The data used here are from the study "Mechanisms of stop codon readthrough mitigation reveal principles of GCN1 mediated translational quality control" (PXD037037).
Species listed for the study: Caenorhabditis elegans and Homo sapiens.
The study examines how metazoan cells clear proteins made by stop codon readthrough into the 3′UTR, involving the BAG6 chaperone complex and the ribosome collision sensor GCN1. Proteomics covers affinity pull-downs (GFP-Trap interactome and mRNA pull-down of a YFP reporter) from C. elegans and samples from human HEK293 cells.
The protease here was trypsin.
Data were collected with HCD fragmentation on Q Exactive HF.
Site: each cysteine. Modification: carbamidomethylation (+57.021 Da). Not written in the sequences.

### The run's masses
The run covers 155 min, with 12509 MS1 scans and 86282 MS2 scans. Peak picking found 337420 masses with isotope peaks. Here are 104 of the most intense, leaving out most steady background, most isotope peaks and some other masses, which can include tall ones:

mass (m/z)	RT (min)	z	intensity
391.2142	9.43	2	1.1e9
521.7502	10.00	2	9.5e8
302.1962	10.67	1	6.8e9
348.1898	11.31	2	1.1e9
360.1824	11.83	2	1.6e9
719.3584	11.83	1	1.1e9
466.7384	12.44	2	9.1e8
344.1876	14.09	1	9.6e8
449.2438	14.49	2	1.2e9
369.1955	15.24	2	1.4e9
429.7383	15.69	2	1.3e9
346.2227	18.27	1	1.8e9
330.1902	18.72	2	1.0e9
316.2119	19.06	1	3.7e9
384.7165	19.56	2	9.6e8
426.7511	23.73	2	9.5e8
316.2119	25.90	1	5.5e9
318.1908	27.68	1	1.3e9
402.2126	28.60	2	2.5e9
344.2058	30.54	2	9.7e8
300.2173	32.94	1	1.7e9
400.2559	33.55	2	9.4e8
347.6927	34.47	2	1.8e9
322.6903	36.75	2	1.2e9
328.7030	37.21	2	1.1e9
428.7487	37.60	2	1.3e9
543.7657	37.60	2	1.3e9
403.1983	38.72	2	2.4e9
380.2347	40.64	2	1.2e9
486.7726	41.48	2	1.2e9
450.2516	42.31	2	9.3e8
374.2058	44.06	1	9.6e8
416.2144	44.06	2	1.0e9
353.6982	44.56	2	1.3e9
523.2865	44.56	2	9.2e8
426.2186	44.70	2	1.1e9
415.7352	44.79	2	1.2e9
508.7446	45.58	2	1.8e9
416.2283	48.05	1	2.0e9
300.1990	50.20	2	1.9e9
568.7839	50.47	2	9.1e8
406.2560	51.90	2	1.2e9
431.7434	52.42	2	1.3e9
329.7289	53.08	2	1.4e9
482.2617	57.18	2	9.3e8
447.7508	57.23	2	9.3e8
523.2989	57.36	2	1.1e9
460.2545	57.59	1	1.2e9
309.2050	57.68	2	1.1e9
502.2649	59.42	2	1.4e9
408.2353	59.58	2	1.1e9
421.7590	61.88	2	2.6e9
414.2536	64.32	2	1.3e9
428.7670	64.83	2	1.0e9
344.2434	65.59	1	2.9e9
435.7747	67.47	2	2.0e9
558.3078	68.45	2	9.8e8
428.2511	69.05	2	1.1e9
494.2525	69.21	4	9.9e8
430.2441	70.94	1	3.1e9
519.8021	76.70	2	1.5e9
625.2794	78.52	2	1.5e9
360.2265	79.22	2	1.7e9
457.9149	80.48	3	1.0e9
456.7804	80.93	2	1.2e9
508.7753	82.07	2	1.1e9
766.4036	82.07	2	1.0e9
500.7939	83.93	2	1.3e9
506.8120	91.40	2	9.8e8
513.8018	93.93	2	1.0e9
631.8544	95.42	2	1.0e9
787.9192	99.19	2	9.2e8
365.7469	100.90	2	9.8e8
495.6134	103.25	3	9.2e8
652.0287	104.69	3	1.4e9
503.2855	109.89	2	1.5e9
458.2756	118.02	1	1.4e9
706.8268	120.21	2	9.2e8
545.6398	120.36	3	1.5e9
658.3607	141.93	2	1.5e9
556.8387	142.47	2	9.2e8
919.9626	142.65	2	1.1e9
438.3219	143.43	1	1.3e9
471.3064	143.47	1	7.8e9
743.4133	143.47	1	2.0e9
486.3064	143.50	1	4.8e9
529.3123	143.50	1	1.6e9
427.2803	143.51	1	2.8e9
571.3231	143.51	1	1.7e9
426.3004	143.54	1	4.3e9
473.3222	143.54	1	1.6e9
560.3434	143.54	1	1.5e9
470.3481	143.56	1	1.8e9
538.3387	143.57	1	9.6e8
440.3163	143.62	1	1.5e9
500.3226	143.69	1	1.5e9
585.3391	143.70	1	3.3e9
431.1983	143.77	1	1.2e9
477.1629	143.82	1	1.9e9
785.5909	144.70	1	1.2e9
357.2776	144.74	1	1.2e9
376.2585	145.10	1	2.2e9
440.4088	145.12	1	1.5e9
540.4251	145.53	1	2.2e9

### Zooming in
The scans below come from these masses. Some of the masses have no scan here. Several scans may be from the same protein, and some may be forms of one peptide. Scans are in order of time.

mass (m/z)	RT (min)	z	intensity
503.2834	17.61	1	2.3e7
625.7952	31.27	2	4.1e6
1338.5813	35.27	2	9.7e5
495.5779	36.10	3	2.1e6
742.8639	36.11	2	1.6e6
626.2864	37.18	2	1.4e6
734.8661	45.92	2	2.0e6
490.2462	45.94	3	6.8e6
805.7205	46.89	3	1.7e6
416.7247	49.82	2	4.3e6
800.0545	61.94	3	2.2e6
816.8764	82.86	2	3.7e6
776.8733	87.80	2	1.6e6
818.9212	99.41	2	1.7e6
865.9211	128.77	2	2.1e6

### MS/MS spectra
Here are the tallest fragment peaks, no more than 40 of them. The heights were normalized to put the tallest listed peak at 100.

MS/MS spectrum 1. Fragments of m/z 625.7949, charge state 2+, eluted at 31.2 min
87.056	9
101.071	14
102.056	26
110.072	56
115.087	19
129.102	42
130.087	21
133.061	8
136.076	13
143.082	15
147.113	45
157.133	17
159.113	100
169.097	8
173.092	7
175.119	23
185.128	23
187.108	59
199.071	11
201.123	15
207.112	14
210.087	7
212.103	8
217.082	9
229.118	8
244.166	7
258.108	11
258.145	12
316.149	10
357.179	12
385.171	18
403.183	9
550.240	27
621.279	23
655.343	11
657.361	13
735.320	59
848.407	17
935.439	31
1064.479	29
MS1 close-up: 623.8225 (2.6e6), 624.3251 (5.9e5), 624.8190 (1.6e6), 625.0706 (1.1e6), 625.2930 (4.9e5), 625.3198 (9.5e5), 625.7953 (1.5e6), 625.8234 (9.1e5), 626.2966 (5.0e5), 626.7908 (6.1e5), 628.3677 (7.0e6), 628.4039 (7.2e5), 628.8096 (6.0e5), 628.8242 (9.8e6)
Proposed peptides:
* SVESINASCQR	near certain
Protein: FERM domain-containing protein (tln-1, G5EGK1)
Interpreted peaks: 159.113 -> a2; 735.320 -> y6; 187.108 -> b2; 935.439 -> y8; 1064.479 -> y9; 550.240 -> y4; 102.056 -> immonium E; 175.119 -> y1; 621.279 -> y5; 385.171 -> b4-H2O; 848.407 -> y7; 201.123 -> int SI; 101.071 -> immonium Q; 199.071 -> int ES-H2O; 316.149 -> b3; 403.183 -> b4; 217.082 -> int ES; 87.056 -> immonium N; 229.118 -> int VE; 169.097 -> b2-H2O

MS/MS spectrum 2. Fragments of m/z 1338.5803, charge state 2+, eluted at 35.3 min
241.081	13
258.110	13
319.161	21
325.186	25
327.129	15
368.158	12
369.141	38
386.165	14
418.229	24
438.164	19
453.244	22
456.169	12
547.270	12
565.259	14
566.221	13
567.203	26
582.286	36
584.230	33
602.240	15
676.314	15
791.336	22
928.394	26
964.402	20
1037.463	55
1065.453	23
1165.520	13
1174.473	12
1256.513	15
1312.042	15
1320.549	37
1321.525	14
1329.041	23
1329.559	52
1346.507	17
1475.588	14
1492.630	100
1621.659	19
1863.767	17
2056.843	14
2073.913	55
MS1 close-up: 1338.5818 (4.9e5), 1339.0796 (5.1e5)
Proposed peptides:
* QEQSEPLNQEPSNEHHDEEVGDK with an M+1 precursor	near certain
Protein: Large neutral amino acids transporter small subunit 1 (aat-3, A0A0K3AVL7)
Interpreted peaks: 1492.630 -> y13; 1037.463 -> y18++; 2073.913 -> y18; 1329.559 -> prec-NH3++; 369.141 -> b3-NH3; 582.286 -> int PLNQE; 584.230 -> b5-H2O; 928.394 -> y8; 325.186 -> int PLN; 418.229 -> y4; 1065.453 -> y9; 791.336 -> y7; 453.244 -> int PLNQ; 319.161 -> y3; 1621.659 -> y14; 1863.767 -> y16; 602.240 -> b5; 1256.513 -> b22-NH3++; 676.314 -> y6; 386.165 -> b3; 1475.588 -> y13-NH3; 258.110 -> b2; 1165.520 -> b10-H2O; 241.081 -> b2-NH3; 368.158 -> b3-H2O; 456.169 -> b4-NH3; 547.270 -> y5

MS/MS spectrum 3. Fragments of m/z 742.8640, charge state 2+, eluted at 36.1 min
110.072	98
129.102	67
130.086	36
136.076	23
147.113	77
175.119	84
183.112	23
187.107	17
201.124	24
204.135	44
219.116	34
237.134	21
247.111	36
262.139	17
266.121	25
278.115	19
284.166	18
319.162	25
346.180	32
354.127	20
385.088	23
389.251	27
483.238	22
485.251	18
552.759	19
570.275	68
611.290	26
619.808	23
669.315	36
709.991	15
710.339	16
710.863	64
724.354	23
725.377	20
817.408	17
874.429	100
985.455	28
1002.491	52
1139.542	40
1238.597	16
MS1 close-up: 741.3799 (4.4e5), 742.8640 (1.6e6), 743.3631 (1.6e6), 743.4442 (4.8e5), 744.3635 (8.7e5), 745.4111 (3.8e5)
Proposed peptides:
* M[+15.9949]VVHQGPSEDLTR	near certain
Protein: FERM domain-containing protein (tln-1, G5EGK1)
Interpreted peaks: 874.429 -> y8; 110.072 -> immonium H; 175.119 -> y1; 570.275 -> y10++; 710.863 -> prec-CH4SO++; 1002.491 -> y9; 1139.542 -> y10; 247.111 -> b2; 219.116 -> a2; 346.180 -> b3; 985.455 -> y9-NH3; 389.251 -> y3; 611.290 -> b5; 619.808 -> y11++; 183.112 -> b2-CH4SO; 483.238 -> b4; 237.134 -> int VH; 817.408 -> y7; 1238.597 -> y11

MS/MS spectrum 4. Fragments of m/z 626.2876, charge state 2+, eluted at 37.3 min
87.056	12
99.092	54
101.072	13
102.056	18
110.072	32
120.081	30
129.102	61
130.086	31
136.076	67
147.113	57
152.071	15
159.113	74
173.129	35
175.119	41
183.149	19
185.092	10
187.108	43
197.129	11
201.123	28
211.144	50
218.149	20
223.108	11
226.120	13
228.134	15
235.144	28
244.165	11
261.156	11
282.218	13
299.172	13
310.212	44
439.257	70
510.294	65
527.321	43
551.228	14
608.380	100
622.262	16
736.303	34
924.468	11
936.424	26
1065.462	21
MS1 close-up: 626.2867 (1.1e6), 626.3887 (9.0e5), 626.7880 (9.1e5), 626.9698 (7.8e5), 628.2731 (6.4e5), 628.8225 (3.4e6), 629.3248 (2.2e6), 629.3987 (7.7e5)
Relative to scan 1, this peptide measures about 0.99 Da heavier. Shared peaks include scan 1's b2 and y1. Shifted by that mass: that scan's y4 to 551.228, y5 to 622.262, y6 to 736.303, y8 to 936.424, y9 to 1065.462.
Proposed peptides:
* SVESINASCQ[+0.9840]R	near certain
Protein: FERM domain-containing protein (tln-1, G5EGK1)
Interpreted peaks: 159.113 -> a2; 187.108 -> b2; 175.119 -> y1; 736.303 -> y6; 936.424 -> y8; 1065.462 -> y9; 102.056 -> immonium E; 622.262 -> y5; 551.228 -> y4; 299.172 -> int INA; 87.056 -> immonium N

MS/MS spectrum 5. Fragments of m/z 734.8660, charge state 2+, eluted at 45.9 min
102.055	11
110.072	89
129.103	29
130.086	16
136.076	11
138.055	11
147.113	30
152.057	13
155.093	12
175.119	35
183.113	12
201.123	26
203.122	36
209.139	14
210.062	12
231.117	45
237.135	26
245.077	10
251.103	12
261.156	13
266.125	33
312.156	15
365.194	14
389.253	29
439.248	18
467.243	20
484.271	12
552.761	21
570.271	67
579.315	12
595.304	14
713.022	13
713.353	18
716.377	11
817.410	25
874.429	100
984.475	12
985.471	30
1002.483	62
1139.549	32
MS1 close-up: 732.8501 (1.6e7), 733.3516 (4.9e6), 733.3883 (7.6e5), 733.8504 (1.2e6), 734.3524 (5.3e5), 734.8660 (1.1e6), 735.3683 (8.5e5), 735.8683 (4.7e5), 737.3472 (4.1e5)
Relative to scan 3, the neutral mass is about 16.00 Da lighter. Shared peaks include that scan's y1, y3, y7, y8, y9, y10 and y10++. Shifted by that mass: that scan's b2 to 231.117, b4 to 467.243, b5 to 595.304.
Proposed peptides:
* MVVHQGPSEDLTR	near certain
Protein: FERM domain-containing protein (tln-1, G5EGK1)
Interpreted peaks: 874.429 -> y8; 110.072 -> immonium H; 570.271 -> y10++; 1002.483 -> y9; 231.117 -> b2; 203.122 -> a2; 175.119 -> y1; 266.125 -> int HQ; 1139.549 -> y10; 985.471 -> y9-NH3; 389.253 -> y3; 237.135 -> int VH; 817.410 -> y7; 467.243 -> b4; 439.248 -> a4; 595.304 -> b5; 209.139 -> int VH-CO; 365.194 -> int VHQ; 984.475 -> y9-H2O; 102.055 -> immonium E; 245.077 -> int ED

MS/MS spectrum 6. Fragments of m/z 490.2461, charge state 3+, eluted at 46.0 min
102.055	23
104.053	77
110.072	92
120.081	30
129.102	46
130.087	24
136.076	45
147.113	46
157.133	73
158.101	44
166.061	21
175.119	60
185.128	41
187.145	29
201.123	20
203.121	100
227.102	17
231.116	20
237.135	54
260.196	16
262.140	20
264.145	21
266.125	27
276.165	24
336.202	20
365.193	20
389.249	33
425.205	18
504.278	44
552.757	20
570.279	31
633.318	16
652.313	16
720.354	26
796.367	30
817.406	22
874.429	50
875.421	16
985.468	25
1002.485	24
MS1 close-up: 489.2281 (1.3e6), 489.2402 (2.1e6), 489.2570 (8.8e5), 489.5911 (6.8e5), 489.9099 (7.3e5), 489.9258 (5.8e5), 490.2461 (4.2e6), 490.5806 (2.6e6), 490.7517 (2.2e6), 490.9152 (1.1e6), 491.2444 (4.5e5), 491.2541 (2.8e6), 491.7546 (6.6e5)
The same neutral mass as scan 5, in a different charge state and at about the same time. Recurring here: that scan's b2, y1, y3, y7, y8, y9 and y10++.
Proposed peptides:
* MVVHQGPSEDLTR	near certain
Protein: FERM domain-containing protein (tln-1, G5EGK1)
Interpreted peaks: 203.121 -> a2; 110.072 -> immonium H; 104.053 -> immonium M; 175.119 -> y1; 237.135 -> int VH; 874.429 -> y8; 504.278 -> y4; 389.249 -> y3; 570.279 -> y10++; 266.125 -> int HQ; 720.354 -> y6; 985.468 -> y9-NH3; 276.165 -> y2; 1002.485 -> y9; 102.055 -> immonium E; 817.406 -> y7; 336.202 -> int VVH; 365.193 -> int VHQ; 231.116 -> b2; 633.318 -> y5; 652.313 -> b6

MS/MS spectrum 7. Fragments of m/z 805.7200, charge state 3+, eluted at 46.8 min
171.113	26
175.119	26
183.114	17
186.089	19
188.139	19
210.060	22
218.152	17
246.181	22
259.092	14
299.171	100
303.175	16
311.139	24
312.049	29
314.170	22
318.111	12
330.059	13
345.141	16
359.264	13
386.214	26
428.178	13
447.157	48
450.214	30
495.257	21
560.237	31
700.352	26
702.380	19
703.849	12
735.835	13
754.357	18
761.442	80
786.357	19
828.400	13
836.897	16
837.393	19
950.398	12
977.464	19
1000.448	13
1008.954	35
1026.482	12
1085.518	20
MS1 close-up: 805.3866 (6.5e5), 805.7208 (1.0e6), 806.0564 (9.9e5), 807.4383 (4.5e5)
Proposed peptides:
* LGQVTNETTQEQQEQHIM[+15.9949]QR with an M+1 precursor	near certain
Protein: FERM domain-containing protein (tln-1, G5EGK1)
Interpreted peaks: 299.171 -> b3; 1008.954 -> y16++; 450.214 -> y3; 700.352 -> y5; 386.214 -> y3-CH4SO; 171.113 -> b2; 175.119 -> y1; 1085.518 -> y8; 786.357 -> y12++; 837.393 -> y13++ isotope; 345.141 -> int TNE; 303.175 -> y2; 836.897 -> y13++; 1000.448 -> y16-NH3++; 735.835 -> y11++; 828.400 -> y6

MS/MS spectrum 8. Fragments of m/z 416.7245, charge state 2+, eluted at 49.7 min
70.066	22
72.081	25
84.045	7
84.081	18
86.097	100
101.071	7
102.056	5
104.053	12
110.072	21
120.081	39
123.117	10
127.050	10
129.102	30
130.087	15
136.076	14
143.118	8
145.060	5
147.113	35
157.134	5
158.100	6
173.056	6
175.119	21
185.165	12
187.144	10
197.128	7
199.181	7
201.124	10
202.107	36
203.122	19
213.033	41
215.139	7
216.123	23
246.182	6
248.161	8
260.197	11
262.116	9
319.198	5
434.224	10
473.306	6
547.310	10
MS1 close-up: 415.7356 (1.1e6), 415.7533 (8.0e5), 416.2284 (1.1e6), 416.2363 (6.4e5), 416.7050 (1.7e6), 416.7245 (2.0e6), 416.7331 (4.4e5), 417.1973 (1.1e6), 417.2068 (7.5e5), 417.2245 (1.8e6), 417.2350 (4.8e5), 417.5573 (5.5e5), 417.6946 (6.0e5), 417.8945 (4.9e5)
Proposed peptides:
* GDLLDATK	near certain
Protein: FERM domain-containing protein (tln-1, G5EGK1)
Interpreted peaks: 86.097 -> immonium L/I; 147.113 -> y1; 129.102 -> y1-H2O; 84.081 -> immonium K-NH3; 130.087 -> y1-NH3; 547.310 -> y5; 434.224 -> y4; 248.161 -> y2; 173.056 -> b2; 319.198 -> y3; 145.060 -> a2

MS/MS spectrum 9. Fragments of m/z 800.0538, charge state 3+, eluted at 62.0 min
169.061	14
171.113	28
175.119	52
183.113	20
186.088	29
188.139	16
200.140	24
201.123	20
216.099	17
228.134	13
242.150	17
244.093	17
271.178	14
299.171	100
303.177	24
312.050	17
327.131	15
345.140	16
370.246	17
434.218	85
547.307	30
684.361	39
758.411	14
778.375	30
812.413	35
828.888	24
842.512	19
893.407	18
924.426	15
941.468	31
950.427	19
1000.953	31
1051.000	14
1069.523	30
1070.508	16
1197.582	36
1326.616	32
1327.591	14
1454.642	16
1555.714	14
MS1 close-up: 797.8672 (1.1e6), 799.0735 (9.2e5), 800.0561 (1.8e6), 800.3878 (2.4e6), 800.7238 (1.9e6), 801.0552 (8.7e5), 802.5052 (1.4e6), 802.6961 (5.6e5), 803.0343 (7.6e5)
Proposed peptides:
* LGQVTNETTQEQQEQHIMQR	near certain
Protein: FERM domain-containing protein (tln-1, G5EGK1)
Interpreted peaks: 299.171 -> b3; 434.218 -> y3; 175.119 -> y1; 684.361 -> y5; 1197.582 -> y9; 812.413 -> y6; 1326.616 -> y10; 941.468 -> y7; 1000.953 -> y16++; 778.375 -> y12++; 1069.523 -> y8; 547.307 -> y4; 186.088 -> int GQ; 171.113 -> b2; 200.140 -> int QV-CO; 828.888 -> y13++; 303.177 -> y2; 183.113 -> int VT-H2O; 201.123 -> int VT; 950.427 -> y15++; 893.407 -> y14++; 216.099 -> int TN; 244.093 -> int NE; 345.140 -> int TNE; 924.426 -> y7-NH3; 327.131 -> int TNE-H2O; 271.178 -> a3; 1555.714 -> y12; 228.134 -> int QV

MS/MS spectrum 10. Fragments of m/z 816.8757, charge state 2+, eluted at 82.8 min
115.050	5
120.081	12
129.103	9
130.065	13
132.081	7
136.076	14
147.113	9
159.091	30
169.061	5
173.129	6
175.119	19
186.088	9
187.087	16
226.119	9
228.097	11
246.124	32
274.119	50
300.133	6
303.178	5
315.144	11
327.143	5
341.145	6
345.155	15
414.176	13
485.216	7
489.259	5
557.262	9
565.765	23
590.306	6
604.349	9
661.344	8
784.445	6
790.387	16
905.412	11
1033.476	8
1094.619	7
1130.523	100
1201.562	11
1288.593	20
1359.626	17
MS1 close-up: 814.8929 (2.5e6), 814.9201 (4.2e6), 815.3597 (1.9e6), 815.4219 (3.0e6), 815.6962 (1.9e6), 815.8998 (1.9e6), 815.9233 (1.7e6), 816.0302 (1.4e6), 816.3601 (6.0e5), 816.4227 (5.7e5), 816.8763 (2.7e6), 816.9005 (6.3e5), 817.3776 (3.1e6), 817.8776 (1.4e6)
Proposed peptides:
* SWASAPQDEATWQR	near certain
Protein: FERM domain-containing protein (tln-1, G5EGK1)
Interpreted peaks: 1130.523 -> y9; 274.119 -> b2; 246.124 -> a2; 159.091 -> immonium W; 565.765 -> y9++; 1288.593 -> y11; 175.119 -> y1; 1359.626 -> y12; 790.387 -> y6; 345.155 -> b3; 414.176 -> b4-H2O; 1201.562 -> y10; 315.144 -> int WQ; 905.412 -> y7; 226.119 -> int PQ; 661.344 -> y5; 1033.476 -> y8; 485.216 -> b5-H2O; 590.306 -> y4; 341.145 -> int PQD; 303.178 -> y2; 327.143 -> b3-H2O; 489.259 -> y3

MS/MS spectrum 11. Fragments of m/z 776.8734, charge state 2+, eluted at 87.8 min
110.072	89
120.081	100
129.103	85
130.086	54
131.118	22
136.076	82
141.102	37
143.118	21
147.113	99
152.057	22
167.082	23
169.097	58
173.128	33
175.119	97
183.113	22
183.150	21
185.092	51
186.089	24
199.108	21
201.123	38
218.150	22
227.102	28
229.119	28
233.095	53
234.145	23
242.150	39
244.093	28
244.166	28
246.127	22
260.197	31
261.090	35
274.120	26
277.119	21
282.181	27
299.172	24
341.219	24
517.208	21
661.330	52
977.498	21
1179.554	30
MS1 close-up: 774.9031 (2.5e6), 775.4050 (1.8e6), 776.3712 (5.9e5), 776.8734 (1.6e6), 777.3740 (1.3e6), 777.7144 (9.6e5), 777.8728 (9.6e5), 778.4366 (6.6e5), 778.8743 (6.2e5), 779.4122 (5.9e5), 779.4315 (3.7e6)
Proposed peptides:
* EMLDSSAQMIQTAK	very likely
Protein: FERM domain-containing protein (tln-1, G5EGK1)
Interpreted peaks: 147.113 -> y1; 129.103 -> y1-H2O; 130.086 -> y1-NH3; 233.095 -> a2; 201.123 -> y2-NH3; 261.090 -> b2; 1179.554 -> y11; 218.150 -> y2; 977.498 -> y9

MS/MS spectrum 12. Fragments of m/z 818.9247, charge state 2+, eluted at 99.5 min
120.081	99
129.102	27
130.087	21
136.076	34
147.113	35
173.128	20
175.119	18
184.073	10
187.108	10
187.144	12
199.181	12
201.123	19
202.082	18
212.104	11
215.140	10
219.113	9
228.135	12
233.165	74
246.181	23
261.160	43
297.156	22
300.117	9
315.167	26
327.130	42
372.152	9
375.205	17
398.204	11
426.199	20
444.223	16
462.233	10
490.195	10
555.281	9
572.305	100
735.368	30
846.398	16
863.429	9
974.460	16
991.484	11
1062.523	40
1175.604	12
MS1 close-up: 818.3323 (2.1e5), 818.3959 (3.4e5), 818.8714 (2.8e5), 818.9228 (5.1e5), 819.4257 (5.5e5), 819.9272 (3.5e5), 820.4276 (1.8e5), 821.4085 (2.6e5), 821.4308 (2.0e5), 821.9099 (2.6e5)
Proposed peptides:
* FLNSLAQQYPNDVK	near certain
Protein: Peptidase M14 carboxypeptidase A domain-containing protein (CELE_F02D8.4, G5EC96)
Interpreted peaks: 572.305 -> y5; 120.081 -> immonium F; 233.165 -> a2; 261.160 -> b2; 327.130 -> int PND; 1062.523 -> y9; 147.113 -> y1; 136.076 -> immonium Y; 735.368 -> y6; 129.102 -> y1-H2O; 315.167 -> int LNS; 246.181 -> y2; 297.156 -> int LNS-H2O; 130.087 -> y1-NH3; 173.128 -> int SL-CO; 426.199 -> int PNDV; 201.123 -> int SL; 202.082 -> int NS; 375.205 -> b3; 444.223 -> b4-H2O; 974.460 -> y8-NH3; 846.398 -> y7-NH3; 228.135 -> int LN; 1175.604 -> y10; 991.484 -> y8; 212.104 -> int PN; 490.195 -> int YPND; 462.233 -> b4; 184.073 -> int NS-H2O; 555.281 -> y5-NH3; 863.429 -> y7

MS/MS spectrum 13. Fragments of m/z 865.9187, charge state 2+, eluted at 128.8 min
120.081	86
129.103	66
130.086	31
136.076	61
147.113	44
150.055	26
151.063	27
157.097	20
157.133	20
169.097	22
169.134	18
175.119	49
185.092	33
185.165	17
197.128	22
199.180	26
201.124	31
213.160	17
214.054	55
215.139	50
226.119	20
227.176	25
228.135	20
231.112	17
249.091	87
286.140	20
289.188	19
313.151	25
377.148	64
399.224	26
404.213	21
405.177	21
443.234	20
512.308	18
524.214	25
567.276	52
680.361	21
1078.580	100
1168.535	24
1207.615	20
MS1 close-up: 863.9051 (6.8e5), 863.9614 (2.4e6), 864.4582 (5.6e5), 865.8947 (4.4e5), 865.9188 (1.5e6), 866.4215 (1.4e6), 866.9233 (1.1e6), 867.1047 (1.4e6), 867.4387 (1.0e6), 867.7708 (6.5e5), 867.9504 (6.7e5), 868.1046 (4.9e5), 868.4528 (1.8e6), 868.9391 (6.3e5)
Proposed peptides:
* TM[+15.9949]QFEPSTLIYDAAK	near certain
Protein: FERM domain-containing protein (tln-1, G5EGK1)
Interpreted peaks: 1078.580 -> y10; 249.091 -> b2; 120.081 -> immonium F; 129.103 -> y1-H2O; 377.148 -> b3; 136.076 -> immonium Y; 567.276 -> y5; 215.139 -> int TL; 147.113 -> y1; 185.092 -> b2-CH4SO; 130.086 -> y1-NH3; 201.124 -> y2-NH3; 399.224 -> int PSTL; 199.180 -> int LI-CO; 227.176 -> int LI; 524.214 -> b4; 313.151 -> b3-CH4SO; 197.128 -> int TL-H2O; 404.213 -> y4; 405.177 -> int QFE; 680.361 -> y6; 1207.615 -> y11; 286.140 -> int PST; 289.188 -> y3; 512.308 -> int PSTLI

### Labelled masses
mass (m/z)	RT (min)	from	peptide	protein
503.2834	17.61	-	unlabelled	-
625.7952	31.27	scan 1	SVESINASCQR	tln-1
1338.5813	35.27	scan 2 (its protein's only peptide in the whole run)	QEQSEPLNQEPSNEHHDEEVGDK with an M+1 precursor	aat-3 (rests on one peptide)
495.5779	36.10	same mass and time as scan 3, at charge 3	M[+15.9949]VVHQGPSEDLTR	tln-1
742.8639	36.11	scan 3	M[+15.9949]VVHQGPSEDLTR	tln-1
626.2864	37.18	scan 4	SVESINASCQ[+0.9840]R	tln-1
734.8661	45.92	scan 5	MVVHQGPSEDLTR	tln-1
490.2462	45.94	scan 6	MVVHQGPSEDLTR	tln-1
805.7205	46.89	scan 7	LGQVTNETTQEQQEQHIM[+15.9949]QR with an M+1 precursor	tln-1
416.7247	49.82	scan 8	GDLLDATK	tln-1
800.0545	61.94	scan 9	LGQVTNETTQEQQEQHIMQR	tln-1
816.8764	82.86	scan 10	SWASAPQDEATWQR	tln-1
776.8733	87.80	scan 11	EMLDSSAQMIQTAK	tln-1
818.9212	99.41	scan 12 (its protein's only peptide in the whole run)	FLNSLAQQYPNDVK	Peptidase M14 carboxypeptidase A domain-containing protein (G5EC96) (rests on one peptide)
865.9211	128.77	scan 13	TM[+15.9949]QFEPSTLIYDAAK	tln-1

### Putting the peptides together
- Scans 1, 3, 4, 5, 6, 7, 8, 9, 10, 11 and 13: 7 peptides of FERM domain-containing protein (tln-1, G5EGK1). These scans cover residues 18-32, 637-644, 844-856, 927-946, 1485-1495 and 1618-1645 of its 2553 residues.